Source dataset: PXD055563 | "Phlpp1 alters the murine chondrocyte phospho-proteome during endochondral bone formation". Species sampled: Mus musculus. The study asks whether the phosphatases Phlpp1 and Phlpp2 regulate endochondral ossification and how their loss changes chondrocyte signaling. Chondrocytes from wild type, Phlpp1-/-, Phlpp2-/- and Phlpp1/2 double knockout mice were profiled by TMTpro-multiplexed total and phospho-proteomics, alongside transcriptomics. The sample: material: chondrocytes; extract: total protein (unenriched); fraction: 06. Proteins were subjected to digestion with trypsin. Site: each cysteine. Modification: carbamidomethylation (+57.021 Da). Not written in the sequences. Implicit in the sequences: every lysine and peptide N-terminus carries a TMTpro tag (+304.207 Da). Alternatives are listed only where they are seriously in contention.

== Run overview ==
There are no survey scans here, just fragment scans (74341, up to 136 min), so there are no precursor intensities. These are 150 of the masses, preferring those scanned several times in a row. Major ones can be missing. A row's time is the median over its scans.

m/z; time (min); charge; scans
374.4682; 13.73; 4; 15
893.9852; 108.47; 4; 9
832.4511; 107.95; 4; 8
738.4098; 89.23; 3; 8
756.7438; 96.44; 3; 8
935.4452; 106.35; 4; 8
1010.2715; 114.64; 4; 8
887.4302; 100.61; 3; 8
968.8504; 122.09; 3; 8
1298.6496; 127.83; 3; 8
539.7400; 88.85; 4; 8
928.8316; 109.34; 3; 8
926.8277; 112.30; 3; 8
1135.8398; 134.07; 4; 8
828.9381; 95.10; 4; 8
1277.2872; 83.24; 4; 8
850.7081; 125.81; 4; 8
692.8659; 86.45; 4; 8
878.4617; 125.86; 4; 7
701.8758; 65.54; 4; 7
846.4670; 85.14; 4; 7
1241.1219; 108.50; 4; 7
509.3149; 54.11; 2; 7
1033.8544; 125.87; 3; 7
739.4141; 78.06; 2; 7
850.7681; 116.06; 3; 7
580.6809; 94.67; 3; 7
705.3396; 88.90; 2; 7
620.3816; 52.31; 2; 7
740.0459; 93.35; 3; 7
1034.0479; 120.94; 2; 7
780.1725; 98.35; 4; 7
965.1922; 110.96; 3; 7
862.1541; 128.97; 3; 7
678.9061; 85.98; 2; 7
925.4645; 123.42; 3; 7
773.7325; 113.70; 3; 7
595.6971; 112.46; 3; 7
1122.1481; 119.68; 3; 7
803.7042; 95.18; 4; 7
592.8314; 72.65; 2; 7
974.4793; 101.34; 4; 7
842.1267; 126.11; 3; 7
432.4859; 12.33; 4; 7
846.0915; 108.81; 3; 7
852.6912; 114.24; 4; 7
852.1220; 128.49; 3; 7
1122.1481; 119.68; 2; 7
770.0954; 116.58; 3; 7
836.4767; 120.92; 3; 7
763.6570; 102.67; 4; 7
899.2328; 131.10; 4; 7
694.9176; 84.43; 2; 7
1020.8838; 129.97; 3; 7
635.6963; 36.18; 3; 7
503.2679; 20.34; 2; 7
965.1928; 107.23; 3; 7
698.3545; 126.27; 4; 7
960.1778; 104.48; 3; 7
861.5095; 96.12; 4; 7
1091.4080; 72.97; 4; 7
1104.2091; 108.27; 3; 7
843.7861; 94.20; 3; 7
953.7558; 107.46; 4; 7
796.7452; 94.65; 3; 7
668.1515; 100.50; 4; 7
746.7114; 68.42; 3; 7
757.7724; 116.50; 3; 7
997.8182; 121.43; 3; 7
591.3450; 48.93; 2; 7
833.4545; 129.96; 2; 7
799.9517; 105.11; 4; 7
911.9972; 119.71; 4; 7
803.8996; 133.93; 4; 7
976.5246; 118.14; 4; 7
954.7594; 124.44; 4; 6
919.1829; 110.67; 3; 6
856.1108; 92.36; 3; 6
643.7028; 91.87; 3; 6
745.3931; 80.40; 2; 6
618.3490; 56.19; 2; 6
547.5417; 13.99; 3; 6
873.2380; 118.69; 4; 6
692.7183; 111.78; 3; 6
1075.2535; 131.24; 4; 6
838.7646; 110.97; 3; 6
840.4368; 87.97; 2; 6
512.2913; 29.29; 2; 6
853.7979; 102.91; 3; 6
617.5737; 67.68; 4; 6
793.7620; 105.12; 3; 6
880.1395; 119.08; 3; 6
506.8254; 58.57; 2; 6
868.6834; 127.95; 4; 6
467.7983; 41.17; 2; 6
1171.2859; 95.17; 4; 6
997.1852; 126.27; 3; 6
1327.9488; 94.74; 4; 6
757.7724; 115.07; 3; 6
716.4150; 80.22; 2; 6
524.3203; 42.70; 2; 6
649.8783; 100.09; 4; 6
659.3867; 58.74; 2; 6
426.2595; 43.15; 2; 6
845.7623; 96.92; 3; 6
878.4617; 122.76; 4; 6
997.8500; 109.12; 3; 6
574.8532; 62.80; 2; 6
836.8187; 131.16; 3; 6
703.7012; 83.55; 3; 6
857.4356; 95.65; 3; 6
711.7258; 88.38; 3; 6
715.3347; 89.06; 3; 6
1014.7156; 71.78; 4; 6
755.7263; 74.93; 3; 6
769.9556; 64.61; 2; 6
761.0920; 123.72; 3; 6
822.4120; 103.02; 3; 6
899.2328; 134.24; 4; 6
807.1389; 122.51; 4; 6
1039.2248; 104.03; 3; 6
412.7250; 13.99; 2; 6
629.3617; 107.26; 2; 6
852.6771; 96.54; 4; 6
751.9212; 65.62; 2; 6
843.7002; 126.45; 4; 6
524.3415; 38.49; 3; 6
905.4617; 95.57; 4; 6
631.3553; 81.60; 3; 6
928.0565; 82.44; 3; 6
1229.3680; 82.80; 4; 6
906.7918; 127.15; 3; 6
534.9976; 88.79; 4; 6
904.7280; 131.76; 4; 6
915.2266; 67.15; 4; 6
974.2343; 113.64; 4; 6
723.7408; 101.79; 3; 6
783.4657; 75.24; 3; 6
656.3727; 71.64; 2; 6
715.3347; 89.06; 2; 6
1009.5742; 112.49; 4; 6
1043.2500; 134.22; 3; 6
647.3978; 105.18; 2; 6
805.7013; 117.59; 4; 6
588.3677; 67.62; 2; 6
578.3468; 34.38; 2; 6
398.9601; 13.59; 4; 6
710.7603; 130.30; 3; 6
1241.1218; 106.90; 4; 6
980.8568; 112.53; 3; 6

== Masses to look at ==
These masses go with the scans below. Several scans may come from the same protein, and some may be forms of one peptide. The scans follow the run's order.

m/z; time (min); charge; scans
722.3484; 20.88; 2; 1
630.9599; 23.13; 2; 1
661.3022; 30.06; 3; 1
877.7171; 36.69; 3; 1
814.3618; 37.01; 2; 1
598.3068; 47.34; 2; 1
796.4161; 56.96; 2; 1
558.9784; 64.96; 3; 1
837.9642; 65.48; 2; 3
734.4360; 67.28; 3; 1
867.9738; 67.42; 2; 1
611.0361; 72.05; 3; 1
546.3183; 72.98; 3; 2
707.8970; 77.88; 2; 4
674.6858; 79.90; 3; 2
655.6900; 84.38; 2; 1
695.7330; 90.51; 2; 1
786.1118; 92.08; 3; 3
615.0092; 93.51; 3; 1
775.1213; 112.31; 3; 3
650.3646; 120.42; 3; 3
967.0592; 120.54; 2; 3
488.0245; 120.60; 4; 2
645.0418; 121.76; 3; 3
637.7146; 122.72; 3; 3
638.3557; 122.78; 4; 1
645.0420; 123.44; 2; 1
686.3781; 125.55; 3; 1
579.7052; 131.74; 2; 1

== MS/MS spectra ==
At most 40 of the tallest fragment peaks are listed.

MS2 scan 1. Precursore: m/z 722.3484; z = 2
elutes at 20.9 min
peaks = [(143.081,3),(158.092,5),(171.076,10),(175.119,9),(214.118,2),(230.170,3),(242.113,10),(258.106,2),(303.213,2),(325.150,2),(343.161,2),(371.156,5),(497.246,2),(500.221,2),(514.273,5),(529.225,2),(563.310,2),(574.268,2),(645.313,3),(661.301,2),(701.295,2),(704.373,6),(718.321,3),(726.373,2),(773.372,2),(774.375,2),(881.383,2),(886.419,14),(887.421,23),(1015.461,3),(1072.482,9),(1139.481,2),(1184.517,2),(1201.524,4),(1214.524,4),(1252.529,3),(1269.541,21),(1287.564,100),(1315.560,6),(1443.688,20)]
Candidate: GGGSYGSGGGGGGGR (prob. 0.90)
Source protein: Keratin, type II cytoskeletal 1 (KRT1, P04264, Homo sapiens) (or a close relative), a common contaminant
Peak labels: 158.092 = y1-NH3+, 175.119 = y1+, 500.221 = y7-NH3+, 563.310 = b4+, 574.268 = y8+, 661.301 = y9+, 701.295 = y10-NH3+, 718.321 = y10+, 726.373 = b5+, 881.383 = y11+, 1443.688 = prec+

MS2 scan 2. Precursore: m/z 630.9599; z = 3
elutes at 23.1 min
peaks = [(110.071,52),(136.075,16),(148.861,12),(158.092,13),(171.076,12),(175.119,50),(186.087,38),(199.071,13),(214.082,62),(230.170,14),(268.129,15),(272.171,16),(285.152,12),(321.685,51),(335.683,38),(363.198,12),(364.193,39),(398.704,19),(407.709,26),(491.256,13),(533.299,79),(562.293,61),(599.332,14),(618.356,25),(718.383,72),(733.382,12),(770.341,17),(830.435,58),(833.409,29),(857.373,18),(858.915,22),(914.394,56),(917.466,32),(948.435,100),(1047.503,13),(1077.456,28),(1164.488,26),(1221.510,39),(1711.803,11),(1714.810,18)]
Candidate: GGGGHGSYGSGSSSGGYR (prob. 0.90)
Source protein: Keratin, type II cytoskeletal 1 (KRT1, P04264, Homo sapiens) (or a close relative), a common contaminant
Peak labels: 110.071 = H immonium, 136.075 = Y immonium, 158.092 = y1-NH3+, 175.119 = y1+, 335.683 = b5++, 364.193 = b6++, 398.704 = b7-H2O++, 407.709 = b7++, 533.299 = b4+, 770.341 = y8+, 857.373 = y9+, 914.394 = y10+, 1077.456 = y11+, 1164.488 = y12+, 1221.510 = y13+

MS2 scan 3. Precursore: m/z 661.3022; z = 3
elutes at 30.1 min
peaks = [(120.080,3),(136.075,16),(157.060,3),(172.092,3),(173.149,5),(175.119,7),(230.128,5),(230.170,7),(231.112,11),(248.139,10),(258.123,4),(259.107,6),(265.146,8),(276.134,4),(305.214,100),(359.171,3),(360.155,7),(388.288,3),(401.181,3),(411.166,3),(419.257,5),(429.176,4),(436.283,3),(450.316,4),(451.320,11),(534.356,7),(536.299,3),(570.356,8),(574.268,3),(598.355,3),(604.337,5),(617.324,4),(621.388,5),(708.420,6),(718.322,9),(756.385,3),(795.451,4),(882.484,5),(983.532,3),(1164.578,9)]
Against scan 1, this peptide measures about 538.20 Da heavier. The peaks in common include scan 1's y1+, y8+ and y10+.
Candidate: GSSYGSGGGSYGSGGGGGGGR (prob. 0.85)
Source protein: Keratin, type II cytoskeletal 1 (KRT1, P04264, Homo sapiens) (or a close relative), a common contaminant
Peak labels: 136.075 = Y immonium, 175.119 = y1+, 305.214 = cleaved tag, 536.299 = b3+, 574.268 = y8+, 718.322 = y10+, 756.385 = b5+

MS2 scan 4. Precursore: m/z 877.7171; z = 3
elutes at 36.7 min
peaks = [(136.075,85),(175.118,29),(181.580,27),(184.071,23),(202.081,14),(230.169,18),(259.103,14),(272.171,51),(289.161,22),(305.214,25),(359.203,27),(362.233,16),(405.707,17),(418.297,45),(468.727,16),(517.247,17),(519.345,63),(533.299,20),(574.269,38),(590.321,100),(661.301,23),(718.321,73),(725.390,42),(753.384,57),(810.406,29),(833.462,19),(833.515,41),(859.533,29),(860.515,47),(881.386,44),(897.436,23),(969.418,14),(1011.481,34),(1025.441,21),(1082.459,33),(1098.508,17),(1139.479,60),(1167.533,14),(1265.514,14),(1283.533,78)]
Against scan 3, the neutral mass is about 649.24 Da heavier. The peaks in common include scan 3's y1+, y8+ and y10+.
Candidate: GGGGGYGSGGSSYGSGGGSYGSGGGGGGGR (prob. 0.99)
Source protein: Keratin, type II cytoskeletal 1 (KRT1, P04264, Homo sapiens) (or a close relative), a common contaminant
Peak labels: 136.075 = Y immonium, 175.118 = y1+, 184.071 = GSG-H2O internal, 202.081 = GSG internal, 259.103 = GSGG internal, 289.161 = y3+, 305.214 = cleaved tag, 362.233 = b1+, 517.247 = y7+, 533.299 = b4+, 574.269 = y8+, 590.321 = b5+, 661.301 = y9+, 718.321 = y10+, 725.390 = a6+, 753.384 = b6+, 810.406 = b7+, 881.386 = y11+, 897.436 = b8+, 1011.481 = b10+, 1025.441 = y13+, 1082.459 = y14+, 1098.508 = b11+, 1139.479 = y15+, 1167.533 = b12-H2O+, 1265.514 = y17-H2O+, 1283.533 = y17+

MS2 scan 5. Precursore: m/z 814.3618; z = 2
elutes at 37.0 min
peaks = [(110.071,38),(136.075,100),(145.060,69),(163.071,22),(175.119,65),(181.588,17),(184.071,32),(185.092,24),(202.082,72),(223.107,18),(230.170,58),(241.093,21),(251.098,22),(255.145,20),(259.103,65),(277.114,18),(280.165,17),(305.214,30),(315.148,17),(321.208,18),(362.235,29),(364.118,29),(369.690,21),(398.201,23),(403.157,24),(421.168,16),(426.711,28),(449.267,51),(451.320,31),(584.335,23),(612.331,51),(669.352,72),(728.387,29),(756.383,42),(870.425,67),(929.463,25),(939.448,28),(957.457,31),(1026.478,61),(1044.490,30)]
Candidate: GSYGSGGSSYGSGGGS (prob. 0.99)
Source protein: Keratin, type II cytoskeletal 1 (KRT1, P04264, Homo sapiens) (or a close relative), a common contaminant
Peak labels: 136.075 = Y immonium, 145.060 = y2-H2O+, 163.071 = y2+, 202.082 = y3-H2O+, 259.103 = y4-H2O+, 277.114 = y4+, 305.214 = cleaved tag, 362.235 = b1+, 403.157 = y6-H2O+, 421.168 = y6+, 449.267 = b2+, 584.335 = a3+, 612.331 = b3+, 669.352 = b4+, 728.387 = a5+, 756.383 = b5+, 870.425 = b7+, 929.463 = a8+, 939.448 = b8-H2O+, 957.457 = b8+, 1026.478 = b9-H2O+, 1044.490 = b9+

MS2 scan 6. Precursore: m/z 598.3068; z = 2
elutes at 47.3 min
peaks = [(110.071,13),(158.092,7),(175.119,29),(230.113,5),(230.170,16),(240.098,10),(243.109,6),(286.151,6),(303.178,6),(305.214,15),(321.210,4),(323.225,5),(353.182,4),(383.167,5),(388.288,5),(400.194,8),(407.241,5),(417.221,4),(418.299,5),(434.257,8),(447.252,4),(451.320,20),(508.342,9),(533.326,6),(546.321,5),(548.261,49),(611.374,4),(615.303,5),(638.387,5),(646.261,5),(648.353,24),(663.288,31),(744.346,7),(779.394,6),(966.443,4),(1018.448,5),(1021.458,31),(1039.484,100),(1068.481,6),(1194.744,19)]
Candidate: LDDMNQR (prob. 0.99)
Source protein: Utrophin (Utrn, E9Q6R7)
Peak labels: 158.092 = y1-NH3+, 175.119 = y1+, 286.151 = y2-NH3+, 303.178 = y2+, 305.214 = cleaved tag, 400.194 = y3-NH3+, 417.221 = y3+, 418.299 = b1+, 533.326 = b2+, 548.261 = y4+, 646.261 = y5-NH3+, 648.353 = b3+, 663.288 = y5+, 779.394 = b4+

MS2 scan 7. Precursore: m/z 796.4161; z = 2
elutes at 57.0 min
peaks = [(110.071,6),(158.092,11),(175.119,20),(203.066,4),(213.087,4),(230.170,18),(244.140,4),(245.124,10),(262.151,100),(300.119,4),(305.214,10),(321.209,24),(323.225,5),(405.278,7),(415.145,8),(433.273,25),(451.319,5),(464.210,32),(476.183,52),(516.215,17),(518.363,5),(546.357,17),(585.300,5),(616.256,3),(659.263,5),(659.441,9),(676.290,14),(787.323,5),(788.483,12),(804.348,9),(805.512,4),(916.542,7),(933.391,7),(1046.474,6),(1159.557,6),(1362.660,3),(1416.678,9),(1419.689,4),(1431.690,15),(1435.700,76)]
Candidate: QLLEQPDSDSR (prob. 0.99)
Source protein: Utrophin (Utrn, E9Q6R7)
Peak labels: 158.092 = y1-NH3+, 175.119 = y1+, 203.066 = DS internal, 213.087 = PD internal, 244.140 = y2-H2O+, 245.124 = y2-NH3+, 262.151 = y2+, 300.119 = PDS internal, 305.214 = cleaved tag, 405.278 = a1+, 415.145 = PDSD internal, 433.273 = b1+, 464.210 = y4+, 518.363 = a2+, 546.357 = b2+, 659.263 = y6-NH3+, 659.441 = b3+, 676.290 = y6+, 787.323 = y7-NH3+, 788.483 = b4+, 804.348 = y7+, 916.542 = b5+, 933.391 = y8+, 1046.474 = y9+, 1159.557 = y10+

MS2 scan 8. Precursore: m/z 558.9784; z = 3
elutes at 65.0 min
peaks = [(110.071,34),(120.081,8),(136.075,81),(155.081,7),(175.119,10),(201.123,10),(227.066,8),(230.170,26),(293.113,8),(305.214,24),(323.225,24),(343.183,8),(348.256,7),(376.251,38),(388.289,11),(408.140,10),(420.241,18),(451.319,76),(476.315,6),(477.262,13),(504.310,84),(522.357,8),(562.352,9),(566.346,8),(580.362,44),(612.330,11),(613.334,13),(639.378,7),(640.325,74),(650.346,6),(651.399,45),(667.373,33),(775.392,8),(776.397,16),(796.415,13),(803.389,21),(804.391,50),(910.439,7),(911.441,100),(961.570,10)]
Candidate: AQYEDIAQ(+0.98)K (prob. 0.99)
Source protein: Keratin, type II cytoskeletal 1 (KRT1, P04264, Homo sapiens) (or a close relative), a common contaminant
Peak labels: 136.075 = Y immonium, 293.113 = YE internal, 305.214 = cleaved tag, 348.256 = a1+, 376.251 = b1+, 408.140 = YED internal, 451.319 = y1+, 476.315 = a2+, 504.310 = b2+, 562.352 = y2-H2O+, 580.362 = y2+, 639.378 = a3+, 650.346 = y8++, 651.399 = y3+, 667.373 = b3+, 796.415 = b4+, 911.441 = b5+

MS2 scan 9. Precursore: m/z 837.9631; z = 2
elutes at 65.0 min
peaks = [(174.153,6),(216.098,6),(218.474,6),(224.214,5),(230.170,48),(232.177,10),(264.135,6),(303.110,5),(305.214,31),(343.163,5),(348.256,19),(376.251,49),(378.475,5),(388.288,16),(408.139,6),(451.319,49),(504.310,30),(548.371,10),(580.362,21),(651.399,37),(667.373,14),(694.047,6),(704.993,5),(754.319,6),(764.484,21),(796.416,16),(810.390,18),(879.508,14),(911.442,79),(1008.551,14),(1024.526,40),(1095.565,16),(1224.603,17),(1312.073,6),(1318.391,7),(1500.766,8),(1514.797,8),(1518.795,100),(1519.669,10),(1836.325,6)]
Same neutral mass as scan 8, in a different charge state and at about the same time. Shared peaks include that scan's b1+, b2+, b3+, b4+, b5+, y1+, y2+ and y3+.
Candidate: AQYEDIAQ(+0.98)K (prob. 0.99)
Source protein: Keratin, type II cytoskeletal 1 (KRT1, P04264, Homo sapiens) (or a close relative), a common contaminant
Peak labels: 305.214 = cleaved tag, 348.256 = a1+, 376.251 = b1+, 408.139 = YED internal, 451.319 = y1+, 504.310 = b2+, 580.362 = y2+, 651.399 = y3+, 667.373 = b3+, 764.484 = y4+, 796.416 = b4+, 879.508 = y5+, 911.442 = b5+, 1008.551 = y6+, 1024.526 = b6+, 1095.565 = b7+, 1224.603 = b8+

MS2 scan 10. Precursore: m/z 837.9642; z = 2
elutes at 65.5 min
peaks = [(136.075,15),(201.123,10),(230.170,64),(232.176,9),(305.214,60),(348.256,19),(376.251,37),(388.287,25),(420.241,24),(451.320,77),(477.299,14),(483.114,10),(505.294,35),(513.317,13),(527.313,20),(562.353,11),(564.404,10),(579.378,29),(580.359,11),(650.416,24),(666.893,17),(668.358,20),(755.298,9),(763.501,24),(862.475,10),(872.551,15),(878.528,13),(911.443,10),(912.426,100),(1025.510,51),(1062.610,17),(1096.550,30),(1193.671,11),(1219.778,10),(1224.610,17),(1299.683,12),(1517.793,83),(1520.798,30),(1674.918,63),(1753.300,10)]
Same precursor as scan 9. A modification may sit on another residue here, which would move the fragments between the two sites. The peaks in common include scan 9's b1+, b8+ and y1+.
Candidate: AQ(+0.98)YEDIAQK (prob. 0.99)
Source protein: Keratin, type II cytoskeletal 1 (KRT1, P04264, Homo sapiens) (or a close relative), a common contaminant
Peak labels: 136.075 = Y immonium, 305.214 = cleaved tag, 348.256 = a1+, 376.251 = b1+, 451.320 = y1+, 477.299 = a2+, 505.294 = b2+, 562.353 = y2-NH3+, 579.378 = y2+, 650.416 = y3+, 668.358 = b3+, 763.501 = y4+, 878.528 = y5+, 912.426 = b5+, 1025.510 = b6+, 1096.550 = b7+, 1224.610 = b8+, 1299.683 = y8+, 1674.918 = prec+

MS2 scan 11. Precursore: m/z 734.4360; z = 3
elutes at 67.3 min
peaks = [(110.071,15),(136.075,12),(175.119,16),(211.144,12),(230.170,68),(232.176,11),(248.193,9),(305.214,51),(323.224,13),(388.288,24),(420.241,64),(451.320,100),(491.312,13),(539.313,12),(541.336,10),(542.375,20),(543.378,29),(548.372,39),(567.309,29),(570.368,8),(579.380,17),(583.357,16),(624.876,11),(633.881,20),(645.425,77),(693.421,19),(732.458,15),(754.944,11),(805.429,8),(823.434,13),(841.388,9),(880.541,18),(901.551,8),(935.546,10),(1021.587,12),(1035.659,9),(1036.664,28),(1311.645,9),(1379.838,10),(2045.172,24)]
Candidate: KALDETLENQK (prob. 0.99)
Source protein: Utrophin (Utrn, E9Q6R7)
Peak labels: 305.214 = cleaved tag, 451.320 = y1+, 579.380 = y2+, 583.357 = b5++, 624.876 = b6-H2O++, 633.881 = b6++, 693.421 = y3+, 754.944 = b8++, 935.546 = y5+, 1036.664 = b4+, 1379.838 = b7+

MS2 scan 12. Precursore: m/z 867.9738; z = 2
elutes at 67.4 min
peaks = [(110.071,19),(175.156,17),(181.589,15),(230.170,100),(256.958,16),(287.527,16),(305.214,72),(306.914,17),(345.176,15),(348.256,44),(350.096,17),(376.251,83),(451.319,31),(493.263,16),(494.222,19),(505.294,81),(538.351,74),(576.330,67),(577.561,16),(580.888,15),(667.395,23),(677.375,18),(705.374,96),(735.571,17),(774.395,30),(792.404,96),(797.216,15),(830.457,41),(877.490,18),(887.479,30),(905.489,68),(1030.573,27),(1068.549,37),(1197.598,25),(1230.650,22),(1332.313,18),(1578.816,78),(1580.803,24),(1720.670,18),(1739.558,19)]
Candidate: AEAESLYQ(+0.98)SK (prob. 0.99)
Source protein: Keratin, type II cytoskeletal 1 (KRT1, P04264, Homo sapiens) (or a close relative), a common contaminant
Peak labels: 305.214 = cleaved tag, 348.256 = a1+, 376.251 = b1+, 451.319 = y1+, 505.294 = b2+, 538.351 = y2+, 576.330 = b3+, 667.395 = y3+, 677.375 = a4+, 705.374 = b4+, 774.395 = b5-H2O+, 792.404 = b5+, 830.457 = y4+, 877.490 = a6+, 887.479 = b6-H2O+, 905.489 = b6+, 1030.573 = y6+, 1068.549 = b7+, 1197.598 = b8+, 1230.650 = y8+

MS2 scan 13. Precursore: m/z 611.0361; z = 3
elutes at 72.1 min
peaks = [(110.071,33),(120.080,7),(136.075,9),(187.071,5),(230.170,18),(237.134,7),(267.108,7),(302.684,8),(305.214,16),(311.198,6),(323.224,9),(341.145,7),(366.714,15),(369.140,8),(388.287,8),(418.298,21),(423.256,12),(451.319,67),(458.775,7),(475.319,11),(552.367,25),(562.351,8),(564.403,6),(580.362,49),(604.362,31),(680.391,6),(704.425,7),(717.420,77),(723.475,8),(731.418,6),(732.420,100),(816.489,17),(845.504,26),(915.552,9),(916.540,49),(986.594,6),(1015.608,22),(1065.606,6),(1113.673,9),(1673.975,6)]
Candidate: LGEQIAVVHEK (prob. 0.99)
Source protein: Utrophin (Utrn, E9Q6R7)
Peak labels: 110.071 = H immonium, 187.071 = GE internal, 237.134 = VH internal, 267.108 = HE internal, 305.214 = cleaved tag, 418.298 = b1+, 451.319 = y1+, 475.319 = b2+, 562.351 = y2-H2O+, 580.362 = y2+, 604.362 = b3+, 704.425 = a4+, 717.420 = y3+, 732.420 = b4+, 816.489 = y4+, 845.504 = b5+, 915.552 = y5+, 916.540 = b6+, 986.594 = y6+, 1015.608 = b7+

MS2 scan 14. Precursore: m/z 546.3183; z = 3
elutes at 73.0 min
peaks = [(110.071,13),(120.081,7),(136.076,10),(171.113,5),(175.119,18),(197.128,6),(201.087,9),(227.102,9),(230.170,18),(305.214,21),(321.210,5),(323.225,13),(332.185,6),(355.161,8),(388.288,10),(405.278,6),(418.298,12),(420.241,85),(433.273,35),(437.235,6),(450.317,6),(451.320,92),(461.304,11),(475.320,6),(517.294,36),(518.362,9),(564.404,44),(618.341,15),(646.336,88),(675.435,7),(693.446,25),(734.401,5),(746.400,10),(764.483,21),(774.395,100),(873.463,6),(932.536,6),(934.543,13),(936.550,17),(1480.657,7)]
Candidate: DPEQVAELK (prob. 0.99)
Source protein: General vesicular transport factor p115 (Uso1, Q9Z1Z0)
Peak labels: 171.113 = VA internal, 201.087 = AE internal, 227.102 = PE internal, 305.214 = cleaved tag, 355.161 = PEQ internal, 420.241 = b1+, 451.320 = y1+, 517.294 = b2+, 564.404 = y2+, 618.341 = a3+, 646.336 = b3+, 675.435 = y3-H2O+, 693.446 = y3+, 746.400 = a4+, 764.483 = y4+, 774.395 = b4+, 873.463 = b5+

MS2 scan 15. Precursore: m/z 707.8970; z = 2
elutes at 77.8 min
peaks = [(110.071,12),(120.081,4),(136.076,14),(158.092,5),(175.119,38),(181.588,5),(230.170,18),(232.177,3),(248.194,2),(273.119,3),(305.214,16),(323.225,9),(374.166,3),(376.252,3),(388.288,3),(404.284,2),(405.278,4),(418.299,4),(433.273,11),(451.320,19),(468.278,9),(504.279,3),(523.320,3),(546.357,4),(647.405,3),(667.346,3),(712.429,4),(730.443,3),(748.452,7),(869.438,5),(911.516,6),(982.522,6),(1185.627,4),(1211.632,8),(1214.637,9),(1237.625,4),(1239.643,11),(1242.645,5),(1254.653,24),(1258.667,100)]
Candidate: QLTTYLTDR (prob. 0.99)
Source protein: Utrophin (Utrn, E9Q6R7)
Peak labels: 136.076 = Y immonium, 158.092 = y1-NH3+, 175.119 = y1+, 273.119 = y2-NH3+, 305.214 = cleaved tag, 374.166 = y3-NH3+, 405.278 = a1+, 433.273 = b1+, 504.279 = y4+, 546.357 = b2+, 647.405 = b3+, 667.346 = y5+, 730.443 = b4-H2O+, 748.452 = b4+, 869.438 = y7+, 911.516 = b5+, 982.522 = y8+

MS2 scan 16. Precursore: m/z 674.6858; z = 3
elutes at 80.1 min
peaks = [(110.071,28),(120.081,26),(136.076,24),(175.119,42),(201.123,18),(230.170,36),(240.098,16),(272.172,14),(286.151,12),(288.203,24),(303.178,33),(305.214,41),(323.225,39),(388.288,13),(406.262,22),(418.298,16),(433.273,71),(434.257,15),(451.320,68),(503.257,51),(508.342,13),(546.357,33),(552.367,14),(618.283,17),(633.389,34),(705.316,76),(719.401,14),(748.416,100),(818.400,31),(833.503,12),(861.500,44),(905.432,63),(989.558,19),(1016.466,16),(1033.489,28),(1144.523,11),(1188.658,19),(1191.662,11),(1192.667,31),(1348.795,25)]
Candidate: QISN(+0.98)LQQSISDAEQR (prob. 0.99)
Source protein: Keratin, type II cytoskeletal 1 (KRT1, P04264, Homo sapiens) (or a close relative), a common contaminant
Peak labels: 175.119 = y1+, 201.123 = IS internal, 286.151 = y2-NH3+, 303.178 = y2+, 305.214 = cleaved tag, 433.273 = b1+, 503.257 = y4+, 546.357 = b2+, 618.283 = y5+, 633.389 = b3+, 705.316 = y6+, 748.416 = b4+, 818.400 = y7+, 833.503 = a5+, 861.500 = b5+, 905.432 = y8+, 989.558 = b6+, 1016.466 = y9-NH3+, 1033.489 = y9+, 1144.523 = y10-NH3+

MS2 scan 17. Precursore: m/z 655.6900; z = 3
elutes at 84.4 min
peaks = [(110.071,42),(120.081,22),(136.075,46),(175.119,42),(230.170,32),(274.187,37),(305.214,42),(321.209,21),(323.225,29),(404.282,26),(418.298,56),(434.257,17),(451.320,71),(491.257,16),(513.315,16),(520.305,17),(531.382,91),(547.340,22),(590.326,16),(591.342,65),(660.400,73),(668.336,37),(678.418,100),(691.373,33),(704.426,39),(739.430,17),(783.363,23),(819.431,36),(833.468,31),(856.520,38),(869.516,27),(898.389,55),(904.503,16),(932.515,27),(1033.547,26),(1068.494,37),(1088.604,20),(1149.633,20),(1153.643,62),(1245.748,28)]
Candidate: QSALEAELQTVQTSR (prob. 0.99)
Source protein: Utrophin (Utrn, E9Q6R7)
Peak labels: 175.119 = y1+, 305.214 = cleaved tag, 491.257 = y4+, 520.305 = b2+, 590.326 = y5+, 591.342 = b3+, 691.373 = y6+, 704.426 = b4+, 819.431 = y7+, 833.468 = b5+, 904.503 = b6+, 932.515 = y8+, 1033.547 = b7+

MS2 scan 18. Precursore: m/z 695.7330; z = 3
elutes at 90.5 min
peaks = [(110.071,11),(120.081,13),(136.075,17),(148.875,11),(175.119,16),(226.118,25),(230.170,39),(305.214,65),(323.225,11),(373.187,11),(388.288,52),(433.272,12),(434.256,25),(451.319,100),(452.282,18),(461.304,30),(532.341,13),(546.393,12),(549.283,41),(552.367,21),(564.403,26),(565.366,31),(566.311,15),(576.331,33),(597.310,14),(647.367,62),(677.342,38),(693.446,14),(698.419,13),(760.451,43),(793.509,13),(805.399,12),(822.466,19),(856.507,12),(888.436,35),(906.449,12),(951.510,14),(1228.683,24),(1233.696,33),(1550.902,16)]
Candidate: FLEQQ(+0.98)NQVLQTK (prob. 0.70); else FLEQQN(+0.98)QVLQTK (prob. 0.25)
Source protein: Keratin, type II cytoskeletal 1 (KRT1, P04264, Homo sapiens) (or a close relative), a common contaminant
Peak labels (top candidate): 120.081 = F immonium, 305.214 = cleaved tag, 451.319 = y1+, 452.282 = b1+, 552.367 = y2+, 565.366 = b2+, 793.509 = y4+, 822.466 = b4+, 951.510 = b5+

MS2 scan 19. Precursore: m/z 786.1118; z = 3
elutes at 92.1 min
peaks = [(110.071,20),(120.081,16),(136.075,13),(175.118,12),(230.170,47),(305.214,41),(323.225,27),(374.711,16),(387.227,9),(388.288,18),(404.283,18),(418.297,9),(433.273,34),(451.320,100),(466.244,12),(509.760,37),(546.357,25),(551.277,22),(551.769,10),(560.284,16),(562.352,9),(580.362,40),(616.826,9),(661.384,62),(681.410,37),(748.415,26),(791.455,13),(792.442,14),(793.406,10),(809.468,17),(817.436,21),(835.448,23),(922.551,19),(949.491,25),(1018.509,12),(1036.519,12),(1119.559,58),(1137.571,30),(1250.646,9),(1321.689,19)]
Candidate: QLDSSNSTIAILQTEK (prob. 0.99)
Source protein: General vesicular transport factor p115 (Uso1, Q9Z1Z0)
Peak labels: 305.214 = cleaved tag, 433.273 = b1+, 451.320 = y1+, 546.357 = b2+, 562.352 = y2-H2O+, 580.362 = y2+, 661.384 = b3+, 681.410 = y3+, 748.415 = b4+, 791.455 = y4-H2O+, 792.442 = y4-NH3+, 809.468 = y4+, 817.436 = b5-H2O+, 835.448 = b5+, 922.551 = y5+, 949.491 = b6+, 1018.509 = b7-H2O+, 1036.519 = b7+, 1119.559 = b8-H2O+, 1137.571 = b8+, 1250.646 = b9+, 1321.689 = b10+

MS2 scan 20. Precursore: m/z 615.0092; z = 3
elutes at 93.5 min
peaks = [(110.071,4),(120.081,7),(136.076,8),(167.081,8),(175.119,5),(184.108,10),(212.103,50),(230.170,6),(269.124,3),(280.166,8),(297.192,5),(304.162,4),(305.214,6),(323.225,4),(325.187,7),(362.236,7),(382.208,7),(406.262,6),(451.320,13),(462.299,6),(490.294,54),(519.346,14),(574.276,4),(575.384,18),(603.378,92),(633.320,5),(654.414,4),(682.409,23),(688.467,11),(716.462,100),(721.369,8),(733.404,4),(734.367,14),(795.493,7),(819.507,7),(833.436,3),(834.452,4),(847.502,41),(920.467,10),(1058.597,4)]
Candidate: TLYLQSVTSIEER (prob. 0.99)
Source protein: NEDD8-activating enzyme E1 catalytic subunit (Uba3, Q8C878)
Peak labels: 136.076 = Y immonium, 175.119 = y1+, 304.162 = y2+, 305.214 = cleaved tag, 406.262 = b1+, 519.346 = b2+, 633.320 = y5+, 654.414 = a3+, 682.409 = b3+, 734.367 = y6+, 795.493 = b4+, 833.436 = y7+, 920.467 = y8+

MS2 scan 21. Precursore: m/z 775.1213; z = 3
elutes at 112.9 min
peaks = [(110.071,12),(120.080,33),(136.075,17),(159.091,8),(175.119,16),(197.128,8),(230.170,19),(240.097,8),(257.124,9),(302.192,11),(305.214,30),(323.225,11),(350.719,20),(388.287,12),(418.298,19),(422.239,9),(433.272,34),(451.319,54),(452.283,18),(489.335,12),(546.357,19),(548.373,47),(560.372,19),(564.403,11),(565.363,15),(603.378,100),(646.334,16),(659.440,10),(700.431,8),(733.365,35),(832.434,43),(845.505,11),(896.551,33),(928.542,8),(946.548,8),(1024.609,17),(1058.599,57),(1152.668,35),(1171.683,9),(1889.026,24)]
Candidate: QLGPPVQQIILVSPMGVSR (prob. 0.99)
Source protein: General vesicular transport factor p115 (Uso1, Q9Z1Z0)
Peak labels: 175.119 = y1+, 197.128 = PV internal, 257.124 = QQ internal, 305.214 = cleaved tag, 422.239 = PPVQ internal, 433.272 = b1+, 546.357 = b2+, 603.378 = b3+, 646.334 = y6+, 700.431 = b4+, 733.365 = y7+, 832.434 = y8+, 896.551 = b6+, 1024.609 = b7+, 1058.599 = y10+, 1152.668 = b8+, 1171.683 = y11+

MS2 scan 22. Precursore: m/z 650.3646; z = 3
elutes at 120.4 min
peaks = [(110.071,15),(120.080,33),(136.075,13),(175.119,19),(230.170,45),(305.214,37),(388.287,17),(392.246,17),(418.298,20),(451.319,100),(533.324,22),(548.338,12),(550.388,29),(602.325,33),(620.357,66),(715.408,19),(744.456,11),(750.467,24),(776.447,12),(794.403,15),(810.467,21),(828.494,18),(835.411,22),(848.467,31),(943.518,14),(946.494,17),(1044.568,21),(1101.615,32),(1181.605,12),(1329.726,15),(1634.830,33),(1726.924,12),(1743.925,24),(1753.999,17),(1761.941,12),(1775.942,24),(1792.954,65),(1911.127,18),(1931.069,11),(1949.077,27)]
Candidate: SLDLDSIIAEVK with a calcium ion in place of two protons (+37.947 Da); the site is not settled (prob. 0.40)
Source protein: Keratin, type II cytoskeletal 1 (KRT1, P04264, Homo sapiens) (or a close relative), a common contaminant, if the peptide is right
Peak labels: 305.214 = cleaved tag, 392.246 = b1+, 451.319 = y1+, 550.388 = y2+, 620.357 = b3+, 848.467 = b5+, 1101.615 = y7+, 1329.726 = y9+, 1949.077 = prec+

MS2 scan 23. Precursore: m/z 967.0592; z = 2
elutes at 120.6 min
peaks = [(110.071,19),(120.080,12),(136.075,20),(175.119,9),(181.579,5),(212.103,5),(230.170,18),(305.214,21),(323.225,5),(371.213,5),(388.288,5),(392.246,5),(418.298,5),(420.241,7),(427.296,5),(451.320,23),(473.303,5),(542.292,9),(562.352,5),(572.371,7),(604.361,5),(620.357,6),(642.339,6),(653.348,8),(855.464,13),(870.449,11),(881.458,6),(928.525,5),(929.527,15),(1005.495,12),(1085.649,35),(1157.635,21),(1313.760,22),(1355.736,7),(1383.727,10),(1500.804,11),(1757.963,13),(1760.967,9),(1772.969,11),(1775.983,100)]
Candidate: SLDLDSIIAEVK + a sodium ion in place of a proton (+21.982 Da) (site open) (prob. 0.40)
Source protein: Keratin, type II cytoskeletal 1 (KRT1, P04264, Homo sapiens) (or a close relative), a common contaminant, if the peptide is right
Peak labels: 305.214 = cleaved tag, 392.246 = b1+, 451.320 = y1+, 620.357 = b3+, 1085.649 = y7+, 1313.760 = y9+, 1355.736 = a10+, 1383.727 = b10+

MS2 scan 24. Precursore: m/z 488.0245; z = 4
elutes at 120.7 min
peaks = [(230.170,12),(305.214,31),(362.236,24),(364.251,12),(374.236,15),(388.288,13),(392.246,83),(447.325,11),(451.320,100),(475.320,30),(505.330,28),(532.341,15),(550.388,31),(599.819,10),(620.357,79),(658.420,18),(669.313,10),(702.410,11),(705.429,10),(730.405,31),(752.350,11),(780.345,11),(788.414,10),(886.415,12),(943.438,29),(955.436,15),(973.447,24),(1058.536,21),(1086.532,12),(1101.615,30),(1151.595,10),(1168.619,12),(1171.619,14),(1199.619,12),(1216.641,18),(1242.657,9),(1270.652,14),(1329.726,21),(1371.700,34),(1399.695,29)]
Candidate: SLDLDSIIAEVK with a calcium ion in place of two protons (+37.947 Da); the site is not settled (prob. 0.90)
Source protein: Keratin, type II cytoskeletal 1 (KRT1, P04264, Homo sapiens) (or a close relative), a common contaminant
Peak labels: 305.214 = cleaved tag, 364.251 = a1+, 392.246 = b1+, 451.320 = y1+, 505.330 = b2+, 532.341 = y7++, 550.388 = y2+, 599.819 = y8-H2O++, 620.357 = b3+, 886.415 = b5+, 955.436 = b6-H2O+, 973.447 = b6+, 1058.536 = a7+, 1086.532 = b7+, 1171.619 = a8+, 1199.619 = b8+, 1216.641 = y8+, 1242.657 = a9+, 1270.652 = b9+, 1329.726 = y9+, 1371.700 = a10+, 1399.695 = b10+

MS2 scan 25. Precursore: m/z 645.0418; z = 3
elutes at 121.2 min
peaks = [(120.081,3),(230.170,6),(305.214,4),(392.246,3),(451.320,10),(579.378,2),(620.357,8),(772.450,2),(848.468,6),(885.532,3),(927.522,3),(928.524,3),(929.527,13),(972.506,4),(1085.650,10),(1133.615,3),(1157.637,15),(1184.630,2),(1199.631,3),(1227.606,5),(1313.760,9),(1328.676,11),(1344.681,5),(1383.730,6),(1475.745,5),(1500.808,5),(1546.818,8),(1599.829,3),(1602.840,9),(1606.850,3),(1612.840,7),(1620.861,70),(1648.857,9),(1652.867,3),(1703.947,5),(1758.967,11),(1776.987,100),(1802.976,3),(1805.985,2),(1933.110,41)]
Candidate: unidentified

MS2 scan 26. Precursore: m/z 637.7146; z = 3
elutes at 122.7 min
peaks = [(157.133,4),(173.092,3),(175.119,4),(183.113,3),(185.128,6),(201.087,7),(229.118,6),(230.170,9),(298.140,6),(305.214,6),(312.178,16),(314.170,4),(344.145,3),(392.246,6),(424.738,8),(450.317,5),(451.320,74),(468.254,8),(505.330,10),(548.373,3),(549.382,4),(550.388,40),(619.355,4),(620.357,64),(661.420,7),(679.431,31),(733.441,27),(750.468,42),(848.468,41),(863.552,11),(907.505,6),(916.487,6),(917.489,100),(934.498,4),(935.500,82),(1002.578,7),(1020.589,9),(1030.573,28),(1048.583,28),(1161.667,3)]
Relative to scan 24, the neutral mass is about 37.95 Da lighter. Shared peaks include that scan's b1+, b2+, b3+, y1+ and y2+. Moved by the same mass: that scan's b5+ to 848.468, b6+ to 935.500, b7+ to 1048.583, b8+ to 1161.667.
Candidate: SLDLDSIIAEVK (prob. 0.99)
Source protein: Keratin, type II cytoskeletal 1 (KRT1, P04264, Homo sapiens) (or a close relative), a common contaminant
Peak labels: 157.133 = IA-CO internal, 173.092 = AE-CO internal, 185.128 = IA internal, 201.087 = AE internal, 229.118 = LD internal, 305.214 = cleaved tag, 314.170 = IAE internal, 344.145 = DLD internal, 392.246 = b1+, 451.320 = y1+, 505.330 = b2+, 550.388 = y2+, 620.357 = b3+, 661.420 = y3-H2O+, 679.431 = y3+, 733.441 = b4+, 750.468 = y4+, 848.468 = b5+, 863.552 = y5+, 907.505 = a6+, 917.489 = b6-H2O+, 935.500 = b6+, 1020.589 = a7+, 1030.573 = b7-H2O+, 1048.583 = b7+, 1161.667 = b8+

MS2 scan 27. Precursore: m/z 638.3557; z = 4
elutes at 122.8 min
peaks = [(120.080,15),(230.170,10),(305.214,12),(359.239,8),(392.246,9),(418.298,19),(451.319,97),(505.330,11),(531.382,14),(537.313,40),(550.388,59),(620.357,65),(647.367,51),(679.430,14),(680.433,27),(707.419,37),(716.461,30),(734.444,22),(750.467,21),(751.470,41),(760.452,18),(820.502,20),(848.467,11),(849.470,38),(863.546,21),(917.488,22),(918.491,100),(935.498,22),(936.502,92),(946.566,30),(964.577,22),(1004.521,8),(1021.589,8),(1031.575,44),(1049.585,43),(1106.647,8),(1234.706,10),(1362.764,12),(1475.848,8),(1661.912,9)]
Candidate: LNDLEDALQQAKEDLAR (prob. 0.90)
Source protein: Keratin, type II cytoskeletal 1 (KRT1, P04264, Homo sapiens) (or a close relative), a common contaminant
Peak labels: 305.214 = cleaved tag, 359.239 = y3+, 418.298 = b1+, 647.367 = b3+, 760.452 = b4+, 1004.521 = b6+, 1106.647 = y7+, 1234.706 = y8+, 1362.764 = y9+, 1475.848 = y10+, 1661.912 = y12+
Looks chimeric with: SLDLDSIIAEVK/3 at m/z 637.71, with 451.319 = y1+, 505.330 = b2+, 550.388 = y2+, 620.357 = b3+, 679.430 = y3+, 750.467 = y4+, 848.467 = b5+, 863.546 = y5+, 935.498 = b6+

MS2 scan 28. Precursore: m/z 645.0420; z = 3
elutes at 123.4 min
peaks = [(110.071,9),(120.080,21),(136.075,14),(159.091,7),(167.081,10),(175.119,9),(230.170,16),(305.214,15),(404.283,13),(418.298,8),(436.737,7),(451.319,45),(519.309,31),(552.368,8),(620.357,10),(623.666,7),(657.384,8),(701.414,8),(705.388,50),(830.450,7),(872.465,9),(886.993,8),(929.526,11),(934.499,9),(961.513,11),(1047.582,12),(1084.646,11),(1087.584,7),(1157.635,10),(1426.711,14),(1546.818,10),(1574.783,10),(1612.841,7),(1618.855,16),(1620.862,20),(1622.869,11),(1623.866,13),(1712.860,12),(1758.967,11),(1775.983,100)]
Candidate: unidentified

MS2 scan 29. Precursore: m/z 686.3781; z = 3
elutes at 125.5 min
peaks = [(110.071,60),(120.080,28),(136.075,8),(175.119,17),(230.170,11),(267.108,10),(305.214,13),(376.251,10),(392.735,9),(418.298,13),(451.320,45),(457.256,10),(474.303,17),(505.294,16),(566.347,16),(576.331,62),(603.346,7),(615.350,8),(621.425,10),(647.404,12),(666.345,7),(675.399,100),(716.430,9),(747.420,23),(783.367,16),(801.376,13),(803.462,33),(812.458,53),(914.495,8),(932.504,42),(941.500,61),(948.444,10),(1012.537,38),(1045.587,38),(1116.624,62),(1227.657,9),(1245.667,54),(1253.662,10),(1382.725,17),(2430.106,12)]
Candidate: AEAVHEALESLESVLR (prob. 0.99)
Source protein: Utrophin (Utrn, E9Q6R7)
Peak labels: 110.071 = H immonium, 175.119 = y1+, 267.108 = HE internal, 305.214 = cleaved tag, 376.251 = b1+, 474.303 = y4+, 505.294 = b2+, 576.331 = b3+, 603.346 = y5+, 647.404 = a4+, 675.399 = b4+, 716.430 = y6+, 803.462 = y7+, 812.458 = b5+, 914.495 = y8-H2O+, 932.504 = y8+, 941.500 = b6+, 1012.537 = b7+, 1045.587 = y9+, 1116.624 = y10+, 1227.657 = y11-H2O+, 1245.667 = y11+, 1382.725 = y12+

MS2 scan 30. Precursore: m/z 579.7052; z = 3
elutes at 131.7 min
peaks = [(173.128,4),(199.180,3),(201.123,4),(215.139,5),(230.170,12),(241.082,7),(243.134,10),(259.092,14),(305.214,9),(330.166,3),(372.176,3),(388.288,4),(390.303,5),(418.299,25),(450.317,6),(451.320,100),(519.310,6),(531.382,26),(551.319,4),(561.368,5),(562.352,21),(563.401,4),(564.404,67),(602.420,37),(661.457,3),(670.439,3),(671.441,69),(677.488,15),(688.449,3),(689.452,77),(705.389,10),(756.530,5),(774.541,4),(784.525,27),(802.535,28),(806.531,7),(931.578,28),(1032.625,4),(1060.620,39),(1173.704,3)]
Candidate: LLASLEELIK (prob. 0.99)
Source protein: Utrophin (Utrn, E9Q6R7)
Peak labels: 173.128 = SL-CO internal, 201.123 = SL internal, 215.139 = LE-CO internal, 241.082 = EE-H2O internal, 243.134 = LE internal, 259.092 = EE internal, 305.214 = cleaved tag, 330.166 = SLE internal, 372.176 = LEE internal, 390.303 = a1+, 418.299 = b1+, 451.320 = y1+, 531.382 = b2+, 564.404 = y2+, 602.420 = b3+, 661.457 = a4+, 671.441 = b4-H2O+, 677.488 = y3+, 689.452 = b4+, 774.541 = a5+, 784.525 = b5-H2O+, 802.535 = b5+, 806.531 = y4+, 931.578 = b6+, 1032.625 = a7+, 1060.620 = b7+, 1173.704 = b8+

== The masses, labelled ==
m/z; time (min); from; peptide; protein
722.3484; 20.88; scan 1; GGGSYGSGGGGGGGR; KRT1 of Homo sapiens (or a close relative), a contaminant
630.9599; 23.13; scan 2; GGGGHGSYGSGSSSGGYR; KRT1 of Homo sapiens (or a close relative), a contaminant
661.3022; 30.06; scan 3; GSSYGSGGGSYGSGGGGGGGR; KRT1 of Homo sapiens (or a close relative), a contaminant
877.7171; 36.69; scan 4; GGGGGYGSGGSSYGSGGGSYGSGGGGGGGR; KRT1 of Homo sapiens (or a close relative), a contaminant
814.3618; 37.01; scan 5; GSYGSGGSSYGSGGGS; KRT1 of Homo sapiens (or a close relative), a contaminant
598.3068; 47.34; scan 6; LDDMNQR; Utrn
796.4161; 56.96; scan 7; QLLEQPDSDSR; Utrn
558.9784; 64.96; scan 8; AQYEDIAQ(+0.98)K; KRT1 of Homo sapiens (or a close relative), a contaminant
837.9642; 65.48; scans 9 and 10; AQYEDIAQ(+0.98)K; KRT1 of Homo sapiens (or a close relative), a contaminant
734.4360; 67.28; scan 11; KALDETLENQK; Utrn
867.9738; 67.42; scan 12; AEAESLYQ(+0.98)SK; KRT1 of Homo sapiens (or a close relative), a contaminant
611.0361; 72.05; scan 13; LGEQIAVVHEK; Utrn
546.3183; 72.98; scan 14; DPEQVAELK; Uso1
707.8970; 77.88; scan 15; QLTTYLTDR; Utrn
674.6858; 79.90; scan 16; QISN(+0.98)LQQSISDAEQR; KRT1 of Homo sapiens (or a close relative), a contaminant
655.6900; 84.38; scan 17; QSALEAELQTVQTSR; Utrn
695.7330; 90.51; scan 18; FLEQQ(+0.98)NQVLQTK (site uncertain); KRT1 of Homo sapiens (or a close relative), a contaminant
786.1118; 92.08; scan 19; QLDSSNSTIAILQTEK; Uso1
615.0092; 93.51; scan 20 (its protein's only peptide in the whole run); TLYLQSVTSIEER; Uba3 (rests on one peptide)
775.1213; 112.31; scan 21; QLGPPVQQIILVSPMGVSR; Uso1
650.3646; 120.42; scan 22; SLDLDSIIAEVK with a calcium ion in place of two protons (+37.947 Da) (unlocalised) (only a guess); KRT1 of Homo sapiens (or a close relative), a contaminant, if the peptide is right
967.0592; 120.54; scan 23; SLDLDSIIAEVK plus a sodium ion in place of a proton (+21.982 Da), site not determined (only a guess); KRT1 of Homo sapiens (or a close relative), a contaminant, if the peptide is right
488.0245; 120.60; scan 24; SLDLDSIIAEVK, carrying a calcium ion in place of two protons (+37.947 Da) at an undetermined site; KRT1 of Homo sapiens (or a close relative), a contaminant
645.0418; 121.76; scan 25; not assigned; -
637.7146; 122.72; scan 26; SLDLDSIIAEVK; KRT1 of Homo sapiens (or a close relative), a contaminant
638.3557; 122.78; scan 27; LNDLEDALQQAKEDLAR; KRT1 of Homo sapiens (or a close relative), a contaminant
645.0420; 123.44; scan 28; not assigned; -
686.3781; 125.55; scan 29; AEAVHEALESLESVLR; Utrn
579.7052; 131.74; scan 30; LLASLEELIK; Utrn

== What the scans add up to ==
- Scans 1, 2, 3, 4, 5, 8, 9, 10, 12, 16, 18, 24, 26 and 27: 11 peptides of Keratin, type II cytoskeletal 1 (KRT1, P04264, Homo sapiens), a common contaminant. These scans cover residues 200-211, 344-364, 367-376, 418-432, 444-460, 520-565 and 571-588 of its 644 residues. 2 of the peptides could also come from a close relative. Scans 22 and 23 may belong here too.
- Scans 6, 7, 11, 13, 15, 17, 29 and 30: 8 peptides of Utrophin (Utrn, E9Q6R7). These scans cover residues 951-961, 1266-1281, 1359-1367, 1920-1930, 2433-2447, 2531-2537, 2562-2571 and 3349-3359 of its 3430 residues.
- Scans 14, 19 and 21: 3 peptides of General vesicular transport factor p115 (Uso1, Q9Z1Z0). These scans cover residues 152-170, 783-791 and 877-892 of its 959 residues.